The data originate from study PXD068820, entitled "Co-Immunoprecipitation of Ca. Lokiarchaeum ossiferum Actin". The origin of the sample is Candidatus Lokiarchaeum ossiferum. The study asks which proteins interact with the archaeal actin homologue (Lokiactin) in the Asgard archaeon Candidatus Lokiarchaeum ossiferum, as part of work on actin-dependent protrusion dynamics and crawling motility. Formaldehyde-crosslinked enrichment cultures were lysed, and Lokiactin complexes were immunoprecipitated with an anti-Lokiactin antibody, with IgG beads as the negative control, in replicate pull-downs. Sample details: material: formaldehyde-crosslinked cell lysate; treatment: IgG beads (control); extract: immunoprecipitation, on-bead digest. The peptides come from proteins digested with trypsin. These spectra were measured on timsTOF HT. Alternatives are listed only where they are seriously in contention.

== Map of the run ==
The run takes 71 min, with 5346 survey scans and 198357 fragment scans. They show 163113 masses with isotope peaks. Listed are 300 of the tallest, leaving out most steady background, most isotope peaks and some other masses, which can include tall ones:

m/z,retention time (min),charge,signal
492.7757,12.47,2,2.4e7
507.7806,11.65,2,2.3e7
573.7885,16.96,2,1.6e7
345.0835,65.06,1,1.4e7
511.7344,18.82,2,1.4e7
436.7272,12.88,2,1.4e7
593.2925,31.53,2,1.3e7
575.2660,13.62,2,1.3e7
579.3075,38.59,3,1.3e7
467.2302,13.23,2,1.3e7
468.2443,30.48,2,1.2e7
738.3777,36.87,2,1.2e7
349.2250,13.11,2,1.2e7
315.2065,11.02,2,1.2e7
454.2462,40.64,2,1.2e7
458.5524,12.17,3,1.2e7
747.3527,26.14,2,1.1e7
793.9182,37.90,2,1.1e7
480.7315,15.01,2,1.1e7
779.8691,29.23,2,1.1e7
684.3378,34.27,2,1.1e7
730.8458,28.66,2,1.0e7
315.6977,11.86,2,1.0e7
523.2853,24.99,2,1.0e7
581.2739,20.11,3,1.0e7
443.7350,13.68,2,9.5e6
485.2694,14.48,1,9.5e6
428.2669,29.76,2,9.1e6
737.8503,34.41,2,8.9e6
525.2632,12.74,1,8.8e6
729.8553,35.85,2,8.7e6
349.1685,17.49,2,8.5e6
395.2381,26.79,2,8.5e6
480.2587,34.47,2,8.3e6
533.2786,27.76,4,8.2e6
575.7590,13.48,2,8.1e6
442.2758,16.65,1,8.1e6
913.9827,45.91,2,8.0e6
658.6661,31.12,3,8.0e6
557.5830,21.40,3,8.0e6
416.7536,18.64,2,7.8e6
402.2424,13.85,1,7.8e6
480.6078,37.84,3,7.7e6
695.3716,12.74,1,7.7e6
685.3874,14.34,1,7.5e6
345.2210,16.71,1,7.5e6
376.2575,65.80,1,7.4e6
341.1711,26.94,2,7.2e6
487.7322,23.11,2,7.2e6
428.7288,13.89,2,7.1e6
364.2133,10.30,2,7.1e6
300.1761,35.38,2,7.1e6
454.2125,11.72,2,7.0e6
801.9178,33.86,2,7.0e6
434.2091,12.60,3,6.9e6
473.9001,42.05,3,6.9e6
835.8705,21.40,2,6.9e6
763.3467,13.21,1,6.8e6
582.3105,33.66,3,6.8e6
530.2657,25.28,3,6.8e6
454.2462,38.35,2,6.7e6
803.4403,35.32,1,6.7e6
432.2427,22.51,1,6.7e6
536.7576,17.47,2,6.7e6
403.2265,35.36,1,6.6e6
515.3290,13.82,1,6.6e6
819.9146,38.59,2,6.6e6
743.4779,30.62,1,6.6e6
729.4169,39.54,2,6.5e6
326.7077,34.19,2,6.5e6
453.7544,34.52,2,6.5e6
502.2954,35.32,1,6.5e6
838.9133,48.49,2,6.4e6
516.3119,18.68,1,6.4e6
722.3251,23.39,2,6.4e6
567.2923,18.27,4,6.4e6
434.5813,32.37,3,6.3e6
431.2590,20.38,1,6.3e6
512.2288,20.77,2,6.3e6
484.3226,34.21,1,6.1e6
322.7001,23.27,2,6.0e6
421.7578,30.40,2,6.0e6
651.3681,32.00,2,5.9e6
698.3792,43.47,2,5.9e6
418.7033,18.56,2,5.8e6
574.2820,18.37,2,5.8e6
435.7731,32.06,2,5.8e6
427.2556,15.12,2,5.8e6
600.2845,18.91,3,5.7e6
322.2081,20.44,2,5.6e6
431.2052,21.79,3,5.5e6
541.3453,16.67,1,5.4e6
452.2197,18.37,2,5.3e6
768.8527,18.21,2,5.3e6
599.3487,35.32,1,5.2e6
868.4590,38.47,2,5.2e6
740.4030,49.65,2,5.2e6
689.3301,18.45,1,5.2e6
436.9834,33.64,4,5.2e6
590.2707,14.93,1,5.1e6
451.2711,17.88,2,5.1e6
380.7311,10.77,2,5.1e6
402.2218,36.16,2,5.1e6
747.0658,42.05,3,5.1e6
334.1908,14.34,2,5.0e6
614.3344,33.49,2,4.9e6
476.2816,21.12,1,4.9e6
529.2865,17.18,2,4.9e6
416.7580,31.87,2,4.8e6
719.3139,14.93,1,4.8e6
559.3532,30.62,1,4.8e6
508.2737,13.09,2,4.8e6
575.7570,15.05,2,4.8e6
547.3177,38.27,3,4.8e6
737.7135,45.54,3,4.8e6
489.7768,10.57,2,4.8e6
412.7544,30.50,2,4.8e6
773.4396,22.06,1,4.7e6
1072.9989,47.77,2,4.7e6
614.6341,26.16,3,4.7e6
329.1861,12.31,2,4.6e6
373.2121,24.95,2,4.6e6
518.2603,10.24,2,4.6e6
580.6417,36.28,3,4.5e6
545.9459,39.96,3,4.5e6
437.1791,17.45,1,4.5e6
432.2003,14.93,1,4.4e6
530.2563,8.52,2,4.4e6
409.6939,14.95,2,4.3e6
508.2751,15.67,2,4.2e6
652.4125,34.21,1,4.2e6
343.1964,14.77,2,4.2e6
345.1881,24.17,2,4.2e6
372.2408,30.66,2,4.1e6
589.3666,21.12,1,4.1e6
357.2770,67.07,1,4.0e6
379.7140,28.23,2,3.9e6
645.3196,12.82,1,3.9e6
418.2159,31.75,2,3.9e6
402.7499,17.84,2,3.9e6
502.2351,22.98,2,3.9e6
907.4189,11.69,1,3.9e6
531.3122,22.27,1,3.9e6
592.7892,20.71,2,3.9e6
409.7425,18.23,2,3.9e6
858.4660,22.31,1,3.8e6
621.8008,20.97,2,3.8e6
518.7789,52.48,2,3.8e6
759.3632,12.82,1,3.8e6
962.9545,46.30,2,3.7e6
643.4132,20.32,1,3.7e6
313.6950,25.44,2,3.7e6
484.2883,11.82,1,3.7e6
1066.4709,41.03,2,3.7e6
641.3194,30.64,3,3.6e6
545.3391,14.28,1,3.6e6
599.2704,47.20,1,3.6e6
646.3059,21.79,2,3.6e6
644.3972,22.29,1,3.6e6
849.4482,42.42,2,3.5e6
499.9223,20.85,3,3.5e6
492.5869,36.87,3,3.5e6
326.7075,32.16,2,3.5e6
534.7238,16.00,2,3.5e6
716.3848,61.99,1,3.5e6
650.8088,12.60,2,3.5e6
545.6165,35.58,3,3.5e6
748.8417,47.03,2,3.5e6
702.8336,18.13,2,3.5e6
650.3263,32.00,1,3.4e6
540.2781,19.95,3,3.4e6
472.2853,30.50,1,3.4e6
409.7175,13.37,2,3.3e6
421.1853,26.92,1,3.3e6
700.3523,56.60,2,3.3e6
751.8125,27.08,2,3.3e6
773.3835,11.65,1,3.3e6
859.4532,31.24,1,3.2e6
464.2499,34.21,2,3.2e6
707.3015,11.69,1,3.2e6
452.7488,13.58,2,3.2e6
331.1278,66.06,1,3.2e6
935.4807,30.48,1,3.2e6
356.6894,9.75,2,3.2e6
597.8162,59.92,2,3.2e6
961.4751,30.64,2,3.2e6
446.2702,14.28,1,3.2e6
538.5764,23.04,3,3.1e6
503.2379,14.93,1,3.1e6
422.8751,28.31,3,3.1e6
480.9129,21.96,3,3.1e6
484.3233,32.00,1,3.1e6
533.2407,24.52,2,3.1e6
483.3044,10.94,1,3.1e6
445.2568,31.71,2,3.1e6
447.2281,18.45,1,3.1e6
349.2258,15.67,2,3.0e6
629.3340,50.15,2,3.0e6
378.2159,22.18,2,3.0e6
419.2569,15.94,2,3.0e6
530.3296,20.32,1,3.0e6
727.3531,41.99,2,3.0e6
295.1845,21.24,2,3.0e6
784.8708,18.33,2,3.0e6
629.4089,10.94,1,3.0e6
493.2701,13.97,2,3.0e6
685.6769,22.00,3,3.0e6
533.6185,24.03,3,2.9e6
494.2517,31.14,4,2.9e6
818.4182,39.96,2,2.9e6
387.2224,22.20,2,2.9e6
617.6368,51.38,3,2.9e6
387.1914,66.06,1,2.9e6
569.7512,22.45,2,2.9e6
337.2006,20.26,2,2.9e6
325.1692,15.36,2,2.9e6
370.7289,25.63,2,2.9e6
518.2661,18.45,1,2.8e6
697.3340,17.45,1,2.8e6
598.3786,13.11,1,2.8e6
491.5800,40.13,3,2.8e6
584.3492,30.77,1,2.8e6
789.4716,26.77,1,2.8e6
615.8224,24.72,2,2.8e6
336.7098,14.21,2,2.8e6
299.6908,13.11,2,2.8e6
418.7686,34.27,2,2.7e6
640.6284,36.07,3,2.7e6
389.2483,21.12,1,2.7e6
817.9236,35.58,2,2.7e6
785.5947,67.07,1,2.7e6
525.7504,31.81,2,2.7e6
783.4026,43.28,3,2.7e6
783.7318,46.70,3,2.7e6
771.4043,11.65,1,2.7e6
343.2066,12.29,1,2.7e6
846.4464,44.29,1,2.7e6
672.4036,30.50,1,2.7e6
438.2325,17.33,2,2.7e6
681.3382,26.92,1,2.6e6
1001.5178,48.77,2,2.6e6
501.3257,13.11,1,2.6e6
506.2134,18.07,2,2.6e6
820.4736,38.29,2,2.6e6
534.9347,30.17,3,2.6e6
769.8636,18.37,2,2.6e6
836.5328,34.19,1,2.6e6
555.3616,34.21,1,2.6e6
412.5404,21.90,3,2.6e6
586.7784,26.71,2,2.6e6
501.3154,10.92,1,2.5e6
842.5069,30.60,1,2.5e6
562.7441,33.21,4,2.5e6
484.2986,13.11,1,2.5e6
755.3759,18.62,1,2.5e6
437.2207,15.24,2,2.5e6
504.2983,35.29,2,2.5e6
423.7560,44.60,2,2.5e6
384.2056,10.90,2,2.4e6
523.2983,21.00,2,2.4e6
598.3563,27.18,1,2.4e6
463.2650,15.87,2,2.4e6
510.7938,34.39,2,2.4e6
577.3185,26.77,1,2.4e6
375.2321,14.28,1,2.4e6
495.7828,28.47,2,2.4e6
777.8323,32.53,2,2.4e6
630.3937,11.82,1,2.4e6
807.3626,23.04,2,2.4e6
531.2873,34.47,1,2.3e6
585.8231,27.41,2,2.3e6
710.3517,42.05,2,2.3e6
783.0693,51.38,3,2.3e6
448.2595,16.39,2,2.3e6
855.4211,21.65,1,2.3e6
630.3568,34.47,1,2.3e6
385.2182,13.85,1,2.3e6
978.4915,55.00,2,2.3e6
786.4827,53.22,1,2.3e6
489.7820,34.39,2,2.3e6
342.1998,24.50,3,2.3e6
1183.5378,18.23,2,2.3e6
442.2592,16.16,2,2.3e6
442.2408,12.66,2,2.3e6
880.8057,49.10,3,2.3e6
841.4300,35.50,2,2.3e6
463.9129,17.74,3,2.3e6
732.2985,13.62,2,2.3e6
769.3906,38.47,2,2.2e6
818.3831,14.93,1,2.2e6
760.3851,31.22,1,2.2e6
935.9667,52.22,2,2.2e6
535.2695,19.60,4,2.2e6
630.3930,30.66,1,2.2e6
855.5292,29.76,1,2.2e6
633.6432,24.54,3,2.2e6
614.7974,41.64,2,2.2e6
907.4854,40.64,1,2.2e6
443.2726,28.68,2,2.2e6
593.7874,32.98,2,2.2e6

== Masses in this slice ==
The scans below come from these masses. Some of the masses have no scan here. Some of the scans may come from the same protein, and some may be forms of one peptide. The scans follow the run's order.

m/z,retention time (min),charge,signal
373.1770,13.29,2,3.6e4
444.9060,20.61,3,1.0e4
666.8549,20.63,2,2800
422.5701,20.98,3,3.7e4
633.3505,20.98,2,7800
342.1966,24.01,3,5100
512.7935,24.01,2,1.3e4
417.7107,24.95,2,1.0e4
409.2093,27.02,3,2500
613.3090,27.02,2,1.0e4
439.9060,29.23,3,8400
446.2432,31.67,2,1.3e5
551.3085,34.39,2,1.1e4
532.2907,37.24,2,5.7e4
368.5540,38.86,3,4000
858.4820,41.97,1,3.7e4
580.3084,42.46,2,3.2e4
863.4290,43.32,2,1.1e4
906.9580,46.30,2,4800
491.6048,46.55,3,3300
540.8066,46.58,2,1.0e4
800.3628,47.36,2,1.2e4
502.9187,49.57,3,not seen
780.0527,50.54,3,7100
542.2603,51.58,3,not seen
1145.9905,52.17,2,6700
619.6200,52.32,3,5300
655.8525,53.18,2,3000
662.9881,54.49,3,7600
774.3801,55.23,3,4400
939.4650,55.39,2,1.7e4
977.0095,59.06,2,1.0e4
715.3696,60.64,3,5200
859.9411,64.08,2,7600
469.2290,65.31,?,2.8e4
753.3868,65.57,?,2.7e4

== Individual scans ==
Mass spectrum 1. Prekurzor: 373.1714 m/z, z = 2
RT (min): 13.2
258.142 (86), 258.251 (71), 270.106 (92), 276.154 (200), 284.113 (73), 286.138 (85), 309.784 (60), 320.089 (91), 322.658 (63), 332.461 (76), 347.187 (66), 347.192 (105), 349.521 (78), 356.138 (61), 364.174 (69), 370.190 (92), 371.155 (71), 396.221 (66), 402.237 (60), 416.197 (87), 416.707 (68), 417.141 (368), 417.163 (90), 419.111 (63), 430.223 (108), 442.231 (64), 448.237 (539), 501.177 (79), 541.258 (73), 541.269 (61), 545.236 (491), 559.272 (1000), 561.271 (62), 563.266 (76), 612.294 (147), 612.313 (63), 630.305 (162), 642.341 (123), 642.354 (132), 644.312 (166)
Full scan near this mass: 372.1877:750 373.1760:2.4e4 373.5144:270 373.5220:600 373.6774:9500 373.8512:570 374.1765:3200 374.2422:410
Fragment annotation: none made
Suggested sequence: none found

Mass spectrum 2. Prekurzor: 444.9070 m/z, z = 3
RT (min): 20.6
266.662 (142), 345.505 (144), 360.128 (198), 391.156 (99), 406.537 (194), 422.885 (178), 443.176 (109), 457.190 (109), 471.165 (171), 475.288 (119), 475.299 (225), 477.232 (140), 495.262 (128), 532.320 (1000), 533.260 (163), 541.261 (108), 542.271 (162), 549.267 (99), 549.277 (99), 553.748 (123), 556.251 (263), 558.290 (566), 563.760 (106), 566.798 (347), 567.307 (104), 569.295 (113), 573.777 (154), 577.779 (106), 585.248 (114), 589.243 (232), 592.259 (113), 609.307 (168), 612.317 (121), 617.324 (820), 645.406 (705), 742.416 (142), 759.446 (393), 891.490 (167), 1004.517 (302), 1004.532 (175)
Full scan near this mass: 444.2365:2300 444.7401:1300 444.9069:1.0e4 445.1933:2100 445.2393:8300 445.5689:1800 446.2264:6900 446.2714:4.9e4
Fragment annotation:
mz,ion
475.299,y4
532.320,y5 +G
266.662,y5²⁺
645.406,y6 +L
759.446,y7 +N
1004.532,y9 +NM
566.798,y10²⁺ +Q
617.324,y11²⁺ +T
742.416,y7-NH3
558.290,y10-NH3²⁺
556.251,b5-H2O
Suggested sequence: VTQNMNLGATRK
How sure: 99%
From: RNA polymerase-associated protein RapA (NEF87_000478, A0ABY6HLL0)

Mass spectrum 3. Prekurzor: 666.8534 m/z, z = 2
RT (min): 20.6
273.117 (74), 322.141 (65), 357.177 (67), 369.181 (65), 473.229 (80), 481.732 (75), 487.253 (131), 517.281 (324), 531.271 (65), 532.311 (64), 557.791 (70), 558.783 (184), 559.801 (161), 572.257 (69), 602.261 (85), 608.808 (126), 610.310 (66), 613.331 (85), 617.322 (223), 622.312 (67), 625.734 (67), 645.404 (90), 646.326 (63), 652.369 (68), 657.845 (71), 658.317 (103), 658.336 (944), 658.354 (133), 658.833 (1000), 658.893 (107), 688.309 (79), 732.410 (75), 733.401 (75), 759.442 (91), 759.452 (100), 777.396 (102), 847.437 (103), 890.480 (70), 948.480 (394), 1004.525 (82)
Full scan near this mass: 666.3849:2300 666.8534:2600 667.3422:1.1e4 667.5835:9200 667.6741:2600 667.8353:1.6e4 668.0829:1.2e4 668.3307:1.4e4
The same neutral mass as scan 2, in a different charge state and at about the same time. Shared peaks include that scan's y5, y6, y7, y9 and y11²⁺.
Fragment annotation:
mz,ion
532.311,y5
645.404,y6 +L
759.452,y7 +N
890.480,y8 +M
1004.525,y9 +N
617.322,y11²⁺ +TQ
688.309,b6
557.791,y10-H2O²⁺
608.808,y11-NH3²⁺
657.845,p-H2O²⁺
658.336,p-NH3²⁺
658.833,p-NH3²⁺ 13C
Suggested sequence: VTQNMNLGATRK
How sure: 99%
From: RNA polymerase-associated protein RapA (NEF87_000478, A0ABY6HLL0)

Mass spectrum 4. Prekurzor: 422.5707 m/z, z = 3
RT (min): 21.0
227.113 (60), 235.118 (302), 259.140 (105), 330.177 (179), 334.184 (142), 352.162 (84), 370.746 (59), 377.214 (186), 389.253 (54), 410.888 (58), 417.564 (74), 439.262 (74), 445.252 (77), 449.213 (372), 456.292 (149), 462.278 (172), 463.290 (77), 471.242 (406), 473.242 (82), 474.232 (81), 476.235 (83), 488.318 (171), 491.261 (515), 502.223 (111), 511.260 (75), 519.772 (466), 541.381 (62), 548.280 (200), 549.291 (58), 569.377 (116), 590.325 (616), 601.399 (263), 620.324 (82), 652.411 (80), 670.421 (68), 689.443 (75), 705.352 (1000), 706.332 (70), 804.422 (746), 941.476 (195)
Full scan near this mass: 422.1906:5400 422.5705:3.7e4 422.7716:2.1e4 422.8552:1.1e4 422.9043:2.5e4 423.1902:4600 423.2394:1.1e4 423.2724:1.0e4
Fragment annotation:
mz,ion
377.214,y3 +TTR
491.261,y4 +N
590.325,y5 +V
705.352,y6 +D
804.422,y7 +V
941.476,y8 +H
471.242,y8²⁺
519.772,y9²⁺ +P
462.278,b4
445.252,b8²⁺
259.140,y2-NH3
473.242,y4-H2O
474.232,y4-NH3
511.260,y9-NH3²⁺
330.177,b6-NH3²⁺
235.118,PH internal
352.162,HVD internal
449.213,PHVD internal
548.280,PHVDV internal
Suggested sequence: KVPHVDVNTTR
How sure: 99%
From: Acetate--CoA ligase [ADP-forming] I (NEF87_001703, A0ABY6HPG9)

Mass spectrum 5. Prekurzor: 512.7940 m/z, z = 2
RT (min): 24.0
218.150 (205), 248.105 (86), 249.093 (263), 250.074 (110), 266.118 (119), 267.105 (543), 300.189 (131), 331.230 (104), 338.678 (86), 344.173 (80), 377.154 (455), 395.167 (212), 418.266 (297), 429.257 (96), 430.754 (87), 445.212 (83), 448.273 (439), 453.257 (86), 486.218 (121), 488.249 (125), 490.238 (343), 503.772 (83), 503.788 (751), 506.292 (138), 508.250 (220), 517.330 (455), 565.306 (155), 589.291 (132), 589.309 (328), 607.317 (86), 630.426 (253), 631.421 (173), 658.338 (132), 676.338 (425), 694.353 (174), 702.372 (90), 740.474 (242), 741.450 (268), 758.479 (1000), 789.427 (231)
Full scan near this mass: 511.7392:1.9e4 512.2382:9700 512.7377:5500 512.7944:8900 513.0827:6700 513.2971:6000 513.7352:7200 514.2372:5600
Fragment annotation:
mz,ion
218.150,y2 +AK
331.230,y3 +I
418.266,y4 +S
517.330,y5 +V
630.426,y6 +I
758.479,y7 +Q
448.273,y8²⁺ +H
267.105,b2 +EH
395.167,b3 +Q
508.250,b4 +I
607.317,b5 +V
694.353,b6 +S
740.474,y7-H2O
741.450,y7-NH3
377.154,b3-H2O
490.238,b4-H2O
589.309,b5-H2O
676.338,b6-H2O
338.678,b6-H2O²⁺
789.427,b7-H2O
503.788,p-H2O²⁺
300.189,IVS internal
Suggested sequence: EHQIVSIAK
How sure: 99%
From: Acetate--CoA ligase [ADP-forming] I (NEF87_001703, A0ABY6HPG9)

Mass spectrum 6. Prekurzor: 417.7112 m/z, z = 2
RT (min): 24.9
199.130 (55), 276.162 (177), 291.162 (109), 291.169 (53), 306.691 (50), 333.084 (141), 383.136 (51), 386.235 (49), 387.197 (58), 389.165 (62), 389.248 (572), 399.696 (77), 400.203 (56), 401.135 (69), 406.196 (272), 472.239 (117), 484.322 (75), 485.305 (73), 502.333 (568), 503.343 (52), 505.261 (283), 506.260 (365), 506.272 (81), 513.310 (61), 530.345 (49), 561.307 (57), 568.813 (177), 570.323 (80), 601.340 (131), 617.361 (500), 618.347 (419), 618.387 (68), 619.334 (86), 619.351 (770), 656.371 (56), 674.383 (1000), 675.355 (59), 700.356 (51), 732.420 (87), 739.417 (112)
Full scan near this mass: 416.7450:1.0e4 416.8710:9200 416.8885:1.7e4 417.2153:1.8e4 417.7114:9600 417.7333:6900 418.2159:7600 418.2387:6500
Fragment annotation:
mz,ion
276.162,y2 +TR
389.248,y3 +L
502.333,y4 +L
617.361,y5 +D
674.383,y6 +G
333.084,b3 +C[Carbamidomethyl]GD
484.322,y4-H2O
485.305,y4-NH3
656.371,y6-H2O
Suggested sequence: C[Carbamidomethyl]GDLLTR
How sure: 99%
From: Uncharacterized protein (NEF87_004536, A0ABY6HXJ6)

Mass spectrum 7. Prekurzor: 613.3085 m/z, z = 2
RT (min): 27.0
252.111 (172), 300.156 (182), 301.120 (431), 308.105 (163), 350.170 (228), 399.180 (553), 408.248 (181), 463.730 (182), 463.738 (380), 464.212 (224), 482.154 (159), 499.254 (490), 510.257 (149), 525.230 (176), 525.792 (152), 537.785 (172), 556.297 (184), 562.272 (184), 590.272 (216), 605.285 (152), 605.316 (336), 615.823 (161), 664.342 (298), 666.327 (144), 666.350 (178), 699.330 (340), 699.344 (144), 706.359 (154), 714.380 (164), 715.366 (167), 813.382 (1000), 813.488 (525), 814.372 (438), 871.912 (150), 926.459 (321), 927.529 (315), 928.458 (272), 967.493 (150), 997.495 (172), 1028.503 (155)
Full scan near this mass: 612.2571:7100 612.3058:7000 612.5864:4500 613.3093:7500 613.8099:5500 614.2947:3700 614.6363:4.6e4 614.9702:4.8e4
Fragment annotation:
mz,ion
562.272,y4
699.330,y5 +H
350.170,y5²⁺
813.382,y6 +N
926.459,y7 +I
463.738,y7²⁺
997.495,y8 +A
499.254,y8²⁺
300.156,b3 +DLA
664.342,b6 +INH
510.257,b5-NH3
Suggested sequence: DLAINHVC[Carbamidomethyl]QR
How sure: 99%
From: RNA polymerase-associated protein RapA (NEF87_000478, A0ABY6HLL0)

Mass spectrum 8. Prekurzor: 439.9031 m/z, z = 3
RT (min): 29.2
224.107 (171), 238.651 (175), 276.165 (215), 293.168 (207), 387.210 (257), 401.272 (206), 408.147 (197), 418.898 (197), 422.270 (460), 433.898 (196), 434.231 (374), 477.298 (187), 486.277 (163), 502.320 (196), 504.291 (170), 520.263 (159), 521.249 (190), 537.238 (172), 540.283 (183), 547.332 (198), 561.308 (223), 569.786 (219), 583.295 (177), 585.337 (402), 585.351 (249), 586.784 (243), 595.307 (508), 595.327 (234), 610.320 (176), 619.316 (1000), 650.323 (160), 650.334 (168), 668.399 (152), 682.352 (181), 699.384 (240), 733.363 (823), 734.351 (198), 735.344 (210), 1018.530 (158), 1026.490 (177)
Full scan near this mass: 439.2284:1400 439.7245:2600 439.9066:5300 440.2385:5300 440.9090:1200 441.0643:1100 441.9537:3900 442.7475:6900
Fragment annotation:
mz,ion
422.270,y3 +FKK
585.337,y4 +Y
293.168,y4²⁺
699.384,y5 +N
504.291,b4
619.316,b5 +D
733.363,b6 +N
682.352,y5-NH3
486.277,b4-H2O
433.898,p-H2O³⁺
434.231,p-NH3³⁺
Suggested sequence: VRFTDNYFKK
How sure: 90%
From: GTP-binding protein (NEF87_002033, A0ABY6HQG9)

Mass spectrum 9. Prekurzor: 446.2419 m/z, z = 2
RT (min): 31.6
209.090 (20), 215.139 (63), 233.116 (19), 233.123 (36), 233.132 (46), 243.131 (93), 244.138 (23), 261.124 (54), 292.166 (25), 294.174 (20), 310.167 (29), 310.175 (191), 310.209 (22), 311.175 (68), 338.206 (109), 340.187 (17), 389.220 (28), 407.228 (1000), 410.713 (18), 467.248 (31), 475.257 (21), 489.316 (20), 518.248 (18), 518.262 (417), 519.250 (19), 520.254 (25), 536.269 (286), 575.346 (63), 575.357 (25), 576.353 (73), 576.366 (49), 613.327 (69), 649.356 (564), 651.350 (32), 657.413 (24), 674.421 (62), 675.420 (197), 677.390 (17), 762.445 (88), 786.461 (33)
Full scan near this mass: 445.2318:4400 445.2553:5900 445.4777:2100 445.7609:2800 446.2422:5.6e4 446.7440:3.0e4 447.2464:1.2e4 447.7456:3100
Fragment annotation:
mz,ion
310.175,y2 +YK
407.228,y3 +P
536.269,y4 +E
649.356,y5 +I
762.445,y6 +L
243.131,b2 +EL
292.166,y2-H2O
389.220,y3-H2O
518.262,y4-H2O
519.250,y4-NH3
338.206,b3-H2O
467.248,b4-H2O
215.139,a2
261.124,PY internal
340.187,IEP internal
Suggested sequence: ELIEPYK
How sure: 65%
Could also be: ELEIPYK (confidence 10%)

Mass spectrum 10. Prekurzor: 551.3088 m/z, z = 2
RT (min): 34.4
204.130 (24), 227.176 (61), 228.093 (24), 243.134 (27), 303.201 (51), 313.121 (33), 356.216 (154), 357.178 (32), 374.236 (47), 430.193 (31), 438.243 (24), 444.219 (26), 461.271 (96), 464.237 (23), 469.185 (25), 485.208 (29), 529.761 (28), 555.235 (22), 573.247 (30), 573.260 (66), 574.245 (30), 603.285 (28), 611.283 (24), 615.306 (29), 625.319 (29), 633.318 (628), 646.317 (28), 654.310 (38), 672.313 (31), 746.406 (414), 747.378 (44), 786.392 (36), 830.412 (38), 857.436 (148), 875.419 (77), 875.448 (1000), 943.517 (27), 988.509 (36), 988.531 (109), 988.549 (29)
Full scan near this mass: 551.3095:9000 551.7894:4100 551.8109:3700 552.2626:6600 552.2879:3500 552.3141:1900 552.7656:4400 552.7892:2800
Fragment annotation:
mz,ion
303.201,y3 +VGK
374.236,y4 +A
461.271,y5 +S
633.318,y7 +GD
746.406,y8 +I
875.448,y9 +E
988.531,y10 +I
227.176,b2 +II
356.216,b3 +E
615.306,y7-H2O
857.436,y9-H2O
243.134,IE internal
Suggested sequence: IIEIGDSAVGK
How sure: 99%
From: GTP-binding protein (NEF87_002033, A0ABY6HQG9)

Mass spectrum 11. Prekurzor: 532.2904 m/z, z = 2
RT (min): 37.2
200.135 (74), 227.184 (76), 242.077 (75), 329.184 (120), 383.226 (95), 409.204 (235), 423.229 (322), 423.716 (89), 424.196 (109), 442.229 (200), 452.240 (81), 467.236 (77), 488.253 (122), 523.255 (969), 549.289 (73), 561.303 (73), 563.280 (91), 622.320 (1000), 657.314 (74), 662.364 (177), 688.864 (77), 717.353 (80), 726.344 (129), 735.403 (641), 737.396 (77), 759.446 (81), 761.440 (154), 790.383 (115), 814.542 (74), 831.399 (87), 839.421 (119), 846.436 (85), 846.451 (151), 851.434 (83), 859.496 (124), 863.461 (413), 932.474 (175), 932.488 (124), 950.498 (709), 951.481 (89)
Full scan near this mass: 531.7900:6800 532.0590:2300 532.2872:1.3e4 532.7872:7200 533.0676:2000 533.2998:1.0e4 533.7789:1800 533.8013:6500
Fragment annotation:
mz,ion
409.204,y3 +DFK
523.255,y4 +N
622.320,y5 +V
735.403,y6 +L
863.461,y7 +Q
950.498,y8 +S
329.184,b3 +LSQ
846.436,y7-NH3
423.229,y7-H2O²⁺
423.716,y7-NH3²⁺
932.488,y8-H2O
467.236,y8-NH3²⁺
442.229,LVND internal
Suggested sequence: LSQLVNDFK
How sure: 99%
From: Acetate--CoA ligase [ADP-forming] I (NEF87_001703, A0ABY6HPG9)

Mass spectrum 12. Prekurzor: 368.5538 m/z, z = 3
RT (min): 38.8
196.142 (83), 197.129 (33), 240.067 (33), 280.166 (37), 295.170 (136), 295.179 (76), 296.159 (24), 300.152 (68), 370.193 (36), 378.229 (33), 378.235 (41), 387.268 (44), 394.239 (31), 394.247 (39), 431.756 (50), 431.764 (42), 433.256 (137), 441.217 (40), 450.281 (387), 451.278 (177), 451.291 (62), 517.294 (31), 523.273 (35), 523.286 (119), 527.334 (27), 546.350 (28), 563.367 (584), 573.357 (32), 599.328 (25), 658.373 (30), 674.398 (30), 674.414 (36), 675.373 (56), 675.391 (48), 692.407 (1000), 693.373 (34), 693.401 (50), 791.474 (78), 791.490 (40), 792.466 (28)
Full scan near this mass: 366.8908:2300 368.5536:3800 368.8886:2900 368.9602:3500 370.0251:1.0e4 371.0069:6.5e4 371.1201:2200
Fragment annotation:
mz,ion
450.281,y3 +FKR
563.367,y4 +I
692.407,y5 +E
791.474,y6 +V
431.764,y7²⁺ +A
433.256,y3-NH3
674.398,y5-H2O
295.179,b3-H2O
296.159,b3-NH3
394.247,b4-H2O
523.286,b5-H2O
300.152,AVE internal
Suggested sequence: QLAVEIFKR
How sure: 99%
From: GTP-binding protein (NEF87_002033, A0ABY6HQG9)

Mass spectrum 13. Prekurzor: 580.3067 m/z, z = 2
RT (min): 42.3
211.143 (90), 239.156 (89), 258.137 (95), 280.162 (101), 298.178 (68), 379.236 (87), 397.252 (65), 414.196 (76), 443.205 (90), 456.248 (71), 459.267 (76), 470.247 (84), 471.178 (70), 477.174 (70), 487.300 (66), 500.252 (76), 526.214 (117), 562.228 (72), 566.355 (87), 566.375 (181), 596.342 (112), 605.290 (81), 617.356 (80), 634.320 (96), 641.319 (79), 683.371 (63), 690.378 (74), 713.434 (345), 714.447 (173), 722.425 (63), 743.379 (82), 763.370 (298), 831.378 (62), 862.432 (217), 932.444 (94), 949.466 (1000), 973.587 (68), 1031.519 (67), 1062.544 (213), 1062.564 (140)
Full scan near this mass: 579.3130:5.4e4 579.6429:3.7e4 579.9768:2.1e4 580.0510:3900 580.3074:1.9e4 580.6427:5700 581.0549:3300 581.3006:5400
Fragment annotation:
mz,ion
634.320,y5
763.370,y6 +E
862.432,y7 +V
949.466,y8 +S
1062.544,y9 +L
211.143,b2 +PL
298.178,b3 +S
397.252,b4 +V
641.319,b6 +ED
932.444,y8-NH3
280.162,b3-H2O
379.236,b4-H2O
Suggested sequence: PLSVEDMIQK
How sure: 99%
From: Serine/threonine-protein kinase PknD (NEF87_002802, A0ABY6HSM2)

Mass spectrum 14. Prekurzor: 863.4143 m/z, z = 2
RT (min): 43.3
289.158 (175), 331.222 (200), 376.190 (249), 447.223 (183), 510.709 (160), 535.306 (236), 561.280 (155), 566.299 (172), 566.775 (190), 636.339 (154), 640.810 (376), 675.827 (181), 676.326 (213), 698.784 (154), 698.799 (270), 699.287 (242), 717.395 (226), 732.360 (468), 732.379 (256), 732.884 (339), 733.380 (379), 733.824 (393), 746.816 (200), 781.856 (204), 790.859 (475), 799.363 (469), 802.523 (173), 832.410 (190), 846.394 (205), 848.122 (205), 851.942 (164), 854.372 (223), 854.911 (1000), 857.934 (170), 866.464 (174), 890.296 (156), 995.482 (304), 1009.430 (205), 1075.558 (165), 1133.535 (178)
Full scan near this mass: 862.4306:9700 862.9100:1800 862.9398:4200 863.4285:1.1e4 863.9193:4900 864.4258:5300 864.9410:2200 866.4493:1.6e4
Fragment annotation:
mz,ion
561.280,y5
717.395,y6 +R
832.410,y7 +D
995.482,y8 +Y
566.775,y9²⁺ +H
675.827,y11²⁺ +AF
732.360,y12²⁺ +L
376.190,b3 +FDL
447.223,b4 +A
1009.430,b8
733.824,b12²⁺
781.856,b13-NH3²⁺
854.911,p-NH3²⁺
676.326,y11²⁺ 13C
Suggested sequence: FDLAFHYDRDDALK
How sure: 99%
From: Acetate--CoA ligase [ADP-forming] I (NEF87_001703, A0ABY6HPG9)

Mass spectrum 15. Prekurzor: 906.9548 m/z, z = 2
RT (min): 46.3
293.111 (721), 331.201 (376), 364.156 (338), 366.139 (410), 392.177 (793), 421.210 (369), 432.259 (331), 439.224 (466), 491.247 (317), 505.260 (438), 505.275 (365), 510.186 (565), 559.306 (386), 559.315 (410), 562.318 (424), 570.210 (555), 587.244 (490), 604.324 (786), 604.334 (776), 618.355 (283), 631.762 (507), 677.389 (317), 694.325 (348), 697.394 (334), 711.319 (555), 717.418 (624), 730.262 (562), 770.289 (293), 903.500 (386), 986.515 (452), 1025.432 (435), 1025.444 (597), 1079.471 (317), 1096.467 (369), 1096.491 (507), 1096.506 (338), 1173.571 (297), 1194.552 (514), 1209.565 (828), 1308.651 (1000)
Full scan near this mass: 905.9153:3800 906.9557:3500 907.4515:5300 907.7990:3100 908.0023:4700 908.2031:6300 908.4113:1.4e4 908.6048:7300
Fragment annotation:
mz,ion
439.224,y3 +EYK
711.319,y6 +SNA
1025.444,y9 +NAE
1096.491,y10 +A
1209.565,y11 +L
1308.651,y12 +V
505.260,b4
604.334,b5 +V
717.418,b6 +L
421.210,y3-H2O
1079.471,y10-NH3
491.247,VYEV internal
Suggested sequence: LVYEVLANAESNAEYK
How sure: 90%
From: Large ribosomal subunit protein uL22 (rpl22, A0ABY6HUU2)

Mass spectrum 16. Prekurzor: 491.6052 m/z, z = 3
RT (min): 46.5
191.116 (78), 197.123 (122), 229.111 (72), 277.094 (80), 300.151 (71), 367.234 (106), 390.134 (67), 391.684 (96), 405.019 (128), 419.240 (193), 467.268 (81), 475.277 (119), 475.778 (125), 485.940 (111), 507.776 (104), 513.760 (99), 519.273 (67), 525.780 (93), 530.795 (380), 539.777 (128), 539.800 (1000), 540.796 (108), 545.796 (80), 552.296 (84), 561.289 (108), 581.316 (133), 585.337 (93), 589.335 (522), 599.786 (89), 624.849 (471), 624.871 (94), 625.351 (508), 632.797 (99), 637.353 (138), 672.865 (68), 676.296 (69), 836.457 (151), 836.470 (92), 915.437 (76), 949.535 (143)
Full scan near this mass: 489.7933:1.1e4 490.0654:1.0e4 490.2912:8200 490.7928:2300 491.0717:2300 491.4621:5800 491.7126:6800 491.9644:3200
Fragment annotation:
mz,ion
561.289,y4
836.457,y6 +FK
949.535,y7 +I
475.277,y7²⁺
539.800,y8²⁺ +E
589.335,y9²⁺ +V
624.849,y10²⁺ +A
637.353,b6
530.795,y8-H2O²⁺
485.940,p-NH3³⁺
475.778,y7²⁺ 13C
625.351,y10²⁺ 13C
Suggested sequence: [Gln->pyro-Glu]-QLAVEIFKREEK
How sure: 99%
From: GTP-binding protein (NEF87_002033, A0ABY6HQG9)

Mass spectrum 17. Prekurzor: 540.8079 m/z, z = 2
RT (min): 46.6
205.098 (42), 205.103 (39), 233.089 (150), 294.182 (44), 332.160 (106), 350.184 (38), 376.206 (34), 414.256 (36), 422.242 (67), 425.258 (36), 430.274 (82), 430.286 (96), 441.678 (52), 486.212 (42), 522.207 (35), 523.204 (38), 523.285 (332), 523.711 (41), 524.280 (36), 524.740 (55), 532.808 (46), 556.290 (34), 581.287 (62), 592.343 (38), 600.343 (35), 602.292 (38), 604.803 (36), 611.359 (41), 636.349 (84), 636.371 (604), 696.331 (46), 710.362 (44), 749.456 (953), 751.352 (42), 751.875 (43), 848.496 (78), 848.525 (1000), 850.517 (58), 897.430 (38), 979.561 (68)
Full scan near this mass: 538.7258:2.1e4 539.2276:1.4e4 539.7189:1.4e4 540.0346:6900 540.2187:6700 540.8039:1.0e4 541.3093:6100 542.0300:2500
Fragment annotation:
mz,ion
294.182,y2 +FK
422.242,y4 +AG
523.285,y5 +T
636.371,y6 +I
749.456,y7 +I
848.525,y8 +V
979.561,y9 +M
332.160,b3 +TMV
205.103,a2
205.098,GF internal
Suggested sequence: TMVIITAGFK
How sure: 99%
From: Acetate--CoA ligase [ADP-forming] I (NEF87_001703, A0ABY6HPG9)

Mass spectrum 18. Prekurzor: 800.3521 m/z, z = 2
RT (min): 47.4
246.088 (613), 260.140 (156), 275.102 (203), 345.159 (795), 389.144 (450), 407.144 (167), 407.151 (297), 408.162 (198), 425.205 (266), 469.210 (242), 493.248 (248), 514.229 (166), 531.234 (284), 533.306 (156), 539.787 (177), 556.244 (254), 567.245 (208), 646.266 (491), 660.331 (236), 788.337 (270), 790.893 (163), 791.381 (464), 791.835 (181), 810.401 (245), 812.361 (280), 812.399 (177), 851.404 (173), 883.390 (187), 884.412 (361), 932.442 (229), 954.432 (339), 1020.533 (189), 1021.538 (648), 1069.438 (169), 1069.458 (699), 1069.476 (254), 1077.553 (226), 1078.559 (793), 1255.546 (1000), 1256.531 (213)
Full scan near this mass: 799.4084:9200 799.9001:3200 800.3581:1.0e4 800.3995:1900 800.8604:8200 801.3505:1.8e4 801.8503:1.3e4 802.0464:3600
Fragment annotation:
mz,ion
425.205,y3 +YDK
556.244,y4 +M
812.361,y7 +GQA
883.390,y8 +A
954.432,y9 +A
1069.458,y10 +D
1255.546,y11 +W
246.088,b2 +MN
345.159,b3 +V
531.234,b4 +W
646.266,b5 +D
788.337,b7 +AA
469.210,y9-NH3²⁺
791.835,p-NH3²⁺
Suggested sequence: MNVWDAAGQAMYDK
How sure: 99%
From: GTP-binding protein (NEF87_002033, A0ABY6HQG9)

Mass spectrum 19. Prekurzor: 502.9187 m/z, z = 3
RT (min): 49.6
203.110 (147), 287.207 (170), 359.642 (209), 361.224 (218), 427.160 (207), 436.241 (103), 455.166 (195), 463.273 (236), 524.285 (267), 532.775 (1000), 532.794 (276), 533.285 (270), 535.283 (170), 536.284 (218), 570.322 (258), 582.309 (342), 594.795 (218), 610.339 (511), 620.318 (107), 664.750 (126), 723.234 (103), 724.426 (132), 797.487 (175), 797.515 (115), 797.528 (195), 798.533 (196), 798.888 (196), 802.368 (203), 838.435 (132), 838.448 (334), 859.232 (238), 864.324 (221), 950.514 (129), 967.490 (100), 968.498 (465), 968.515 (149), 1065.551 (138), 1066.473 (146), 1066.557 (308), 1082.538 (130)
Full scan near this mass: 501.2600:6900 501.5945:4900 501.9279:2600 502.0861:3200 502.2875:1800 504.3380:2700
Fragment annotation:
mz,ion
463.273,y4
610.339,y5 +F
838.448,y7 +DL
967.490,y8 +E
532.775,y9²⁺ +P
582.309,y10²⁺ +V
Suggested sequence: DIDVPEDLFMGKK
How sure: 99%
From: CpXC domain-containing protein (NEF87_001368, A0ABY6HNJ2)

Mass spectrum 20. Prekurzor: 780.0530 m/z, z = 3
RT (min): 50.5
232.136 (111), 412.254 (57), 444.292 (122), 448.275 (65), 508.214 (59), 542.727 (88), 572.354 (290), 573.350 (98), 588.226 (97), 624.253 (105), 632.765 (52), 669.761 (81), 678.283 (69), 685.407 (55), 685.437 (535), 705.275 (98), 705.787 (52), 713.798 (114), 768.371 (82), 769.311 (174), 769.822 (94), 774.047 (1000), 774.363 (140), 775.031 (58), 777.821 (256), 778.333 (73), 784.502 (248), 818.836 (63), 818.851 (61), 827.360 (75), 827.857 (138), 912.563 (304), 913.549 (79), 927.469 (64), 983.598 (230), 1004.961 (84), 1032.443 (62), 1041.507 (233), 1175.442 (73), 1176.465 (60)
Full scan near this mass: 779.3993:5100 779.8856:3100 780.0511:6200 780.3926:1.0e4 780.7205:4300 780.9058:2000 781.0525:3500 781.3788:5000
Fragment annotation:
mz,ion
232.136,y2 +GR
444.292,y4 +IV
572.354,y5 +Q
685.437,y6 +I
784.502,y7 +V
912.563,y8 +Q
983.598,y9 +A
1041.507,y17²⁺
1032.443,b8
678.283,b10²⁺ +C[Carbamidomethyl]Y
713.798,b11²⁺ +A
777.821,b12²⁺ +Q
827.360,b13²⁺ +V
448.275,y8-NH3²⁺
508.214,b8-NH3²⁺
1175.442,b9-NH3
588.226,b9-NH3²⁺
669.761,b10-NH3²⁺
705.275,b11-NH3²⁺
769.311,b12-NH3²⁺
818.851,b13-NH3²⁺
774.047,p-H2O³⁺
774.363,p-NH3³⁺
412.254,AQVI internal
827.857,b13²⁺ 13C
Suggested sequence: QQNDDRFQC[Carbamidomethyl]YAQVIQIVGR
How sure: 99%
From: Small ribosomal subunit protein eS28 (rps28e, A0ABY6HNA2)

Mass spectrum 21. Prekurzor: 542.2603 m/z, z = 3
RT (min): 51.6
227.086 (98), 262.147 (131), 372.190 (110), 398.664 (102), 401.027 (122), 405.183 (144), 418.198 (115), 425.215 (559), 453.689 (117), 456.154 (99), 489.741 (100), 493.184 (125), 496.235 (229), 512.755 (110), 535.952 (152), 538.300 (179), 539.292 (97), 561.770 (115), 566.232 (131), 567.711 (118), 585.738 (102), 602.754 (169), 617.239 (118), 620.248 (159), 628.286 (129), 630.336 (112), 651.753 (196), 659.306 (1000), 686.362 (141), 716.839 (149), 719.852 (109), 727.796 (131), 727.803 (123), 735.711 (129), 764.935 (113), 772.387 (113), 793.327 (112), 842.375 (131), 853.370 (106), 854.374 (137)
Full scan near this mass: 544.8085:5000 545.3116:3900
Fragment annotation:
mz,ion
496.235,y4
659.306,y5 +Y
772.387,y6 +L
719.852,y12²⁺
853.370,b7
418.198,b7-H2O²⁺
Suggested sequence: WGHELETLYSDFK
How sure: 80%
From: Uncharacterized protein (NEF87_000738, A0ABY6HLR1), if the peptide is right

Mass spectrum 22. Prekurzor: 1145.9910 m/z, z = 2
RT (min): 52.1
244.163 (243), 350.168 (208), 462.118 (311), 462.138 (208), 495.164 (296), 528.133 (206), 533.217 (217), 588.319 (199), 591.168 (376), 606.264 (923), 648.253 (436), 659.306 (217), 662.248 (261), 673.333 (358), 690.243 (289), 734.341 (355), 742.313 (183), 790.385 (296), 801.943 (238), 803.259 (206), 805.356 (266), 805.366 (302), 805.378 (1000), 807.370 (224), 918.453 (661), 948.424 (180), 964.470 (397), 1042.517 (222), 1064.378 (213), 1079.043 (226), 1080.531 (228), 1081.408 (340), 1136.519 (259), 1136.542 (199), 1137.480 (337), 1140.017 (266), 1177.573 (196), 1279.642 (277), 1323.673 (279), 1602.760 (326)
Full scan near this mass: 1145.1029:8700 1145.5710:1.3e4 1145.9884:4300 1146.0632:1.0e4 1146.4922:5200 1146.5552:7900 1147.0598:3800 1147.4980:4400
Fragment annotation:
mz,ion
606.264,y5
734.341,y6 +Q
805.366,y7 +A
918.453,y8 +L
591.168,b5
690.243,b6 +V
1081.408,b9 +DYI
1137.480,p-NH3²⁺
Suggested sequence: C[Carbamidomethyl]DADEVDYIEYLAQDENTK
How sure: 90%
From: Acetate--CoA ligase [ADP-forming] I (NEF87_001703, A0ABY6HPG9)

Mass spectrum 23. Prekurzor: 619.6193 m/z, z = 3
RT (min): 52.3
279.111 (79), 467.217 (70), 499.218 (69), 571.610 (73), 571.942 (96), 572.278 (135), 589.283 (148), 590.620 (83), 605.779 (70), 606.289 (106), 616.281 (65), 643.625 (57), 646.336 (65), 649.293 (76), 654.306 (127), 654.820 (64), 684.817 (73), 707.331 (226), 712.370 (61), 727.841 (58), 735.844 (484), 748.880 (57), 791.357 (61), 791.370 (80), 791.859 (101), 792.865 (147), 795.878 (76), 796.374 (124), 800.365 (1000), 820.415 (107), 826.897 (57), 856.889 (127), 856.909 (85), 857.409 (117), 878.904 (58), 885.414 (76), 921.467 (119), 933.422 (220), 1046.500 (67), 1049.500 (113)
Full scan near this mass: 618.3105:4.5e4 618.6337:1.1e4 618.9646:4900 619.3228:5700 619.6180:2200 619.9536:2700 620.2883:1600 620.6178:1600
Fragment annotation:
mz,ion
649.293,y5
796.374,y6 +F
933.422,y7 +H
467.217,y7²⁺
1046.500,y8 +L
654.306,y10²⁺ +NF
735.844,y11²⁺ +Y
800.365,y12²⁺ +E
856.909,y13²⁺ +I
571.610,y13³⁺
885.414,y14²⁺ +G
791.357,y12-H2O²⁺
791.859,y12-NH3²⁺
571.942,y13³⁺ 13C
572.278,y13³⁺ 13C2
857.409,y13²⁺ 13C
Suggested sequence: SGIEYNFLHFDC[Carbamidomethyl]NLK
How sure: 99%
From: Uncharacterized protein (NEF87_002777, A0ABY6HVV3)

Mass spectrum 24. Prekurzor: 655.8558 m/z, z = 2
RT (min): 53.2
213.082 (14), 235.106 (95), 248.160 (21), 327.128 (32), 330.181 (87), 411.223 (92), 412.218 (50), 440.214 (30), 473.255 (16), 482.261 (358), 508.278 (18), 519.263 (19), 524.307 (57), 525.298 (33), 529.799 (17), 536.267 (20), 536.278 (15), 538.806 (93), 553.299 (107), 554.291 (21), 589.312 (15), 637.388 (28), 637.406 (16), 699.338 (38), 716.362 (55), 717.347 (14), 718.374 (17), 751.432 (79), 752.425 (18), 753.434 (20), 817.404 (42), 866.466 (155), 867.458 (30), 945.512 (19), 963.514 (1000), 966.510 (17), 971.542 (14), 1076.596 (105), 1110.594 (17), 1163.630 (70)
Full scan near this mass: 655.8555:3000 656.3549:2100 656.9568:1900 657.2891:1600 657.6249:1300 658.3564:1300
Fragment annotation:
mz,ion
248.160,y2 +TK
411.223,y3 +Y
524.307,y4 +L
637.388,y5 +L
751.432,y6 +N
866.466,y7 +D
963.514,y8 +P
482.261,y8²⁺
1076.596,y9 +L
538.806,y9²⁺
1163.630,y10 +S
235.106,b2 +FS
945.512,y8-H2O
473.255,y8-H2O²⁺
529.799,y9-H2O²⁺
330.181,b3-H2O
327.128,PDN internal
440.214,LPDN internal
553.299,PDNLL internal
716.362,PDNLLY internal
Suggested sequence: FSLPDNLLYTK
How sure: 99%
From: GTP-binding protein (NEF87_002033, A0ABY6HQG9)

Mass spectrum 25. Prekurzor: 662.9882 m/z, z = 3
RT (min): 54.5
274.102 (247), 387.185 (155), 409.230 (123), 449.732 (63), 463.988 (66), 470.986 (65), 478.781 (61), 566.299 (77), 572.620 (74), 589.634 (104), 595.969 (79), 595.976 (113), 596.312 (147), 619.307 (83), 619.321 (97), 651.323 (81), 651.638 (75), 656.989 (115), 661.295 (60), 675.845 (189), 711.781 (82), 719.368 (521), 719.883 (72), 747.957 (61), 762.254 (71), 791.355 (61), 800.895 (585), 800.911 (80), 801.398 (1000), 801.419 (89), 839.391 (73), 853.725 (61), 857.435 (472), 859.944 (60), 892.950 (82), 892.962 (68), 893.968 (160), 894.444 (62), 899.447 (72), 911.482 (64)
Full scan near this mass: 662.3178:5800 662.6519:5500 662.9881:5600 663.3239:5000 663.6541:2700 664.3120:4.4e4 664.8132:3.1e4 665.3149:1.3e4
Fragment annotation:
mz,ion
409.230,y3 +HPR
839.391,y6 +EWD
619.307,y9²⁺ +LRE
675.845,y10²⁺ +L
719.368,y11²⁺ +S
800.895,y12²⁺ +Y
857.435,y13²⁺ +L
892.962,y14²⁺ +A
274.102,b3 +DSA
387.185,b4 +L
656.989,p-H2O³⁺
801.398,y12²⁺ 13C
Suggested sequence: DSALYSLLREEWDHPR
How sure: 99%
From: N-acetyltransferase domain-containing protein (NEF87_000508, A0ABY6HLP2)

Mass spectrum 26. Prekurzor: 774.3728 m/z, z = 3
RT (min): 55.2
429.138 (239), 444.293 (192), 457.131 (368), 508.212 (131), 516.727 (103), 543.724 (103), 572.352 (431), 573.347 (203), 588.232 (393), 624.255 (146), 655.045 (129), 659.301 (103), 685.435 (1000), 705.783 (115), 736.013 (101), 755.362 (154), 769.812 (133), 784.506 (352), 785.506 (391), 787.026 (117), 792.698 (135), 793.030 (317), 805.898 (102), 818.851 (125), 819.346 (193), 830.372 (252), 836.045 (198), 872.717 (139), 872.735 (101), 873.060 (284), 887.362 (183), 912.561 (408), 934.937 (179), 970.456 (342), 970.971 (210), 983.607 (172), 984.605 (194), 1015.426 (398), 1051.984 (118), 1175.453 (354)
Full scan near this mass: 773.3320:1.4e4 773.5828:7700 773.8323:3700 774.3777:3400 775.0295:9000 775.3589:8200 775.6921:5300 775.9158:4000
Relative to scan 20, the neutral mass is about 17.04 Da lighter. The peaks in common include that scan's y4, y5, y6, y7, y8 and y9. Shifted by that mass, divided by the ion's charge: scan 20's b8 to 1015.426, b13²⁺ to 818.851.
Fragment annotation:
mz,ion
444.293,y4
572.352,y5 +Q
685.435,y6 +I
784.506,y7 +V
912.561,y8 +Q
983.607,y9 +A
887.362,b7
1015.426,b8 +Q
508.212,b8²⁺
1175.453,b9 +C[Carbamidomethyl]
588.232,b9²⁺
818.851,b13²⁺
819.346,b13²⁺ 13C
984.605,y9 13C
Suggested sequence: [Gln->pyro-Glu]-QQNDDRFQC[Carbamidomethyl]YAQVIQIVGR
How sure: 99%
From: Small ribosomal subunit protein eS28 (rps28e, A0ABY6HNA2)

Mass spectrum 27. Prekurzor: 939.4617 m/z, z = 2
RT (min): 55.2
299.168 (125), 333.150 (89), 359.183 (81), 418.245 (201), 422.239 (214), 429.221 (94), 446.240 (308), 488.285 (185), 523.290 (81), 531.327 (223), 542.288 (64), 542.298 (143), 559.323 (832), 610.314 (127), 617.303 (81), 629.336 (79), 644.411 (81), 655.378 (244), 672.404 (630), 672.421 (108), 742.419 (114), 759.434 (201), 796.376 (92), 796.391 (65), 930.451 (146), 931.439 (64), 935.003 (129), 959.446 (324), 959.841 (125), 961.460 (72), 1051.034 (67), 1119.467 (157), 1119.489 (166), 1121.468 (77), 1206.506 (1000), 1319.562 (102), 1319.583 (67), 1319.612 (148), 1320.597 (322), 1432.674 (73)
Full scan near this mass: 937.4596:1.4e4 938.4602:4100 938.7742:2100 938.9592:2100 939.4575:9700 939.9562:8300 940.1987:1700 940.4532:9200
Fragment annotation:
mz,ion
422.239,y4
523.290,y5 +T
610.314,y6 +S
796.376,y8 +DA
959.446,y9 +Y
1119.467,y10 +C[Carbamidomethyl]
1206.506,y11 +S
1319.583,y12 +I
1432.674,y13 +L
299.168,b3 +IAN
446.240,b4 +F
559.323,b5 +L
672.404,b6 +I
759.434,b7 +S
429.221,b4-NH3
542.298,b5-NH3
655.378,b6-NH3
742.419,b7-NH3
418.245,a4
531.327,a5
644.411,a6
930.451,p-H2O²⁺
488.285,NFLI internal
Suggested sequence: IANFLISC[Carbamidomethyl]YDASTGAFK
How sure: 99%
From: Geranylgeranyl transferase type II subunit beta (NEF87_000995, A0ABY6HMH2)

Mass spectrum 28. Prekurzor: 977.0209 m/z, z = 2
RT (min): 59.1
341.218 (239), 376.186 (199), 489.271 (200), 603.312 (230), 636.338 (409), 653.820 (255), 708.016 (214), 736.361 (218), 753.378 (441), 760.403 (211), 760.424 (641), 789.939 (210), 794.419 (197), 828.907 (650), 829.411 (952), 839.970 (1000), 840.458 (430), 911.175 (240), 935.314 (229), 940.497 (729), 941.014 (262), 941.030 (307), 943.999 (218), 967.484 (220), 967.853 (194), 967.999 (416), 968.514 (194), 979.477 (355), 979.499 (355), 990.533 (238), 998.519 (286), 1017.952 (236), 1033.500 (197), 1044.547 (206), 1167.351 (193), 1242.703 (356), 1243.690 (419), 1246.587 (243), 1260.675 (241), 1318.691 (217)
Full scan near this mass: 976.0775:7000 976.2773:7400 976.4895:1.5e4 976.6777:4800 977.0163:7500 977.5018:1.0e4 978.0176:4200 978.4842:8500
Fragment annotation:
mz,ion
760.424,y7
1260.675,y12
376.186,b3 +LFD
489.271,b4 +I
636.338,b5 +F
794.419,b7 +GT
968.514,p-NH3²⁺
Suggested sequence: LFDIFGTGITQPQSSITK
How sure: 90%
From: Uncharacterized protein (NEF87_002777, A0ABY6HVV3)

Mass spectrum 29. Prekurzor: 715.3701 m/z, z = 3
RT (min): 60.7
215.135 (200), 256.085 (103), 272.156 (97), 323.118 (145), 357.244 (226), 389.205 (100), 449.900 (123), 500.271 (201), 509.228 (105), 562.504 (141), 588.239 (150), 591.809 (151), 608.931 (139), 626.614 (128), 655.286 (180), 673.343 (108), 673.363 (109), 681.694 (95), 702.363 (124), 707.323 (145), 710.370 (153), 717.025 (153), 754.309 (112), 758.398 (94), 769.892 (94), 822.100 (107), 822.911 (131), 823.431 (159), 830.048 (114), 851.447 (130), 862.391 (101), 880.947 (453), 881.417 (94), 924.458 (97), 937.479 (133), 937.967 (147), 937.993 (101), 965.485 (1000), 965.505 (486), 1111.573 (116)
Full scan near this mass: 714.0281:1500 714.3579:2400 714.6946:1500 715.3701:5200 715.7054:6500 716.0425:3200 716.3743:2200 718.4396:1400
Fragment annotation:
mz,ion
851.447,y7
1111.573,y9 +FL
591.809,y10²⁺ +A
673.343,y11²⁺ +Y
758.398,y13²⁺ +IG
822.911,y14²⁺ +E
965.485,y17²⁺ +GLD
215.135,b2 +TL
272.156,b3 +G
500.271,b5 +LD
Suggested sequence: TLGLDEIGYAFLHNPNELK
How sure: 90%
From: GTP-binding protein (NEF87_002033, A0ABY6HQG9)

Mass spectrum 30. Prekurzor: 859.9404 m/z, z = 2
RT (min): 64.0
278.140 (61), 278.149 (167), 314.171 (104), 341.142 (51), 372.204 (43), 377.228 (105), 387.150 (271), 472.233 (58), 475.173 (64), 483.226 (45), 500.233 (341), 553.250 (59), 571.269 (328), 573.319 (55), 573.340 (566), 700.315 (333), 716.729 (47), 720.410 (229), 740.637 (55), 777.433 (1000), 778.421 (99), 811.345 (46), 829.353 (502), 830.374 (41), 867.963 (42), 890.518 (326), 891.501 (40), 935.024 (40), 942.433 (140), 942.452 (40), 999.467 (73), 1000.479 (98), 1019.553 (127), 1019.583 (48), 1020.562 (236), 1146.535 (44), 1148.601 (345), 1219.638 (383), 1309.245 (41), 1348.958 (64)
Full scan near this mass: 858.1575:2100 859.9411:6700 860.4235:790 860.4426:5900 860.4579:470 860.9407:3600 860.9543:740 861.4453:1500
Fragment annotation:
mz,ion
278.149,y2 +MK
377.228,y3 +V
573.340,y5 +PV
720.410,y6 +F
777.433,y7 +G
890.518,y8 +I
1019.553,y9 +E
1148.601,y10 +E
1219.638,y11 +A
387.150,b4
500.233,b5 +L
571.269,b6 +A
700.315,b7 +E
829.353,b8 +E
942.433,b9 +I
999.467,b10 +G
1146.535,b11 +F
811.345,b8-H2O
314.171,AEL internal
Suggested sequence: DAAELAEEIGFPVVMK
How sure: 99%
From: Acetate--CoA ligase [ADP-forming] I (NEF87_001703, A0ABY6HPG9)

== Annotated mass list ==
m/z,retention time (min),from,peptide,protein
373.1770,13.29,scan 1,unassigned,-
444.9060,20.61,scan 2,VTQNMNLGATRK,RNA polymerase-associated protein RapA (A0ABY6HLL0)
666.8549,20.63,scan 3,VTQNMNLGATRK,RNA polymerase-associated protein RapA (A0ABY6HLL0)
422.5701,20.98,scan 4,KVPHVDVNTTR,Acetate--CoA ligase [ADP-forming] I (A0ABY6HPG9)
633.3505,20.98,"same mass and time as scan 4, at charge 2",KVPHVDVNTTR,Acetate--CoA ligase [ADP-forming] I (A0ABY6HPG9)
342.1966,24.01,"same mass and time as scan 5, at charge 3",EHQIVSIAK,Acetate--CoA ligase [ADP-forming] I (A0ABY6HPG9)
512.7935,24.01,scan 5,EHQIVSIAK,Acetate--CoA ligase [ADP-forming] I (A0ABY6HPG9)
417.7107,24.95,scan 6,C[Carbamidomethyl]GDLLTR,Uncharacterized protein (A0ABY6HXJ6)
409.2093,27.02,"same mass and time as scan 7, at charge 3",DLAINHVC[Carbamidomethyl]QR,RNA polymerase-associated protein RapA (A0ABY6HLL0)
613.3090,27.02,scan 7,DLAINHVC[Carbamidomethyl]QR,RNA polymerase-associated protein RapA (A0ABY6HLL0)
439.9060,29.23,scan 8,VRFTDNYFKK,GTP-binding protein (A0ABY6HQG9)
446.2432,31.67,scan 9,ELIEPYK (uncertain),-
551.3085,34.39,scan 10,IIEIGDSAVGK,GTP-binding protein (A0ABY6HQG9)
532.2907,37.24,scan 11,LSQLVNDFK,Acetate--CoA ligase [ADP-forming] I (A0ABY6HPG9)
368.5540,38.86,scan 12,QLAVEIFKR,GTP-binding protein (A0ABY6HQG9)
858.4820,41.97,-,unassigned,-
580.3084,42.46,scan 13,PLSVEDMIQK,Serine/threonine-protein kinase PknD (A0ABY6HSM2)
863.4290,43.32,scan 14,FDLAFHYDRDDALK,Acetate--CoA ligase [ADP-forming] I (A0ABY6HPG9)
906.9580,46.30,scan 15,LVYEVLANAESNAEYK,rpl22
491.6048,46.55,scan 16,[Gln->pyro-Glu]-QLAVEIFKREEK,GTP-binding protein (A0ABY6HQG9)
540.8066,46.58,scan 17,TMVIITAGFK,Acetate--CoA ligase [ADP-forming] I (A0ABY6HPG9)
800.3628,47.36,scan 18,MNVWDAAGQAMYDK,GTP-binding protein (A0ABY6HQG9)
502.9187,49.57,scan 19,DIDVPEDLFMGKK,CpXC domain-containing protein (A0ABY6HNJ2)
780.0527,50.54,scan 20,QQNDDRFQC[Carbamidomethyl]YAQVIQIVGR,rps28e
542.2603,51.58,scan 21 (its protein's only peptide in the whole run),WGHELETLYSDFK (uncertain),"Uncharacterized protein (A0ABY6HLR1), if the peptide is right (rests on one peptide)"
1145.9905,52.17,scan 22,C[Carbamidomethyl]DADEVDYIEYLAQDENTK,Acetate--CoA ligase [ADP-forming] I (A0ABY6HPG9)
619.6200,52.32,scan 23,SGIEYNFLHFDC[Carbamidomethyl]NLK,Uncharacterized protein (A0ABY6HVV3)
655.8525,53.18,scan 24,FSLPDNLLYTK,GTP-binding protein (A0ABY6HQG9)
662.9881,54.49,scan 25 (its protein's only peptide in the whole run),DSALYSLLREEWDHPR,N-acetyltransferase domain-containing protein (A0ABY6HLP2) (rests on one peptide)
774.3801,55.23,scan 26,[Gln->pyro-Glu]-QQNDDRFQC[Carbamidomethyl]YAQVIQIVGR,rps28e
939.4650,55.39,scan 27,IANFLISC[Carbamidomethyl]YDASTGAFK,Geranylgeranyl transferase type II subunit beta (A0ABY6HMH2)
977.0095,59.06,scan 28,LFDIFGTGITQPQSSITK,Uncharacterized protein (A0ABY6HVV3)
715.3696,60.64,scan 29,TLGLDEIGYAFLHNPNELK,GTP-binding protein (A0ABY6HQG9)
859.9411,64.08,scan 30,DAAELAEEIGFPVVMK,Acetate--CoA ligase [ADP-forming] I (A0ABY6HPG9)
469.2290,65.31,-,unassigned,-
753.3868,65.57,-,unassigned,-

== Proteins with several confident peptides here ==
- Scans 2, 3 and 7: 2 peptides of RNA polymerase-associated protein RapA (NEF87_000478, A0ABY6HLL0). These scans cover residues 296-305 and 772-783 of its 959 residues.
- Scans 4, 5, 11, 14, 17, 22 and 30: 7 peptides of Acetate--CoA ligase [ADP-forming] I (NEF87_001703, A0ABY6HPG9). These scans cover residues 99-108, 118-126, 192-210, 466-476, 519-534, 631-644 and 676-684 of its 714 residues.
- Scans 8, 10, 12, 16, 18, 24 and 29: 7 peptides of GTP-binding protein (NEF87_002033, A0ABY6HQG9). These scans cover residues 9-19, 31-49, 142-152, 157-166, 202-215 and 304-315 of its 317 residues.
- Scans 23 and 28: 2 peptides of Uncharacterized protein (NEF87_002777, A0ABY6HVV3). These scans cover residues 242-256 and 928-945 of its 1146 residues.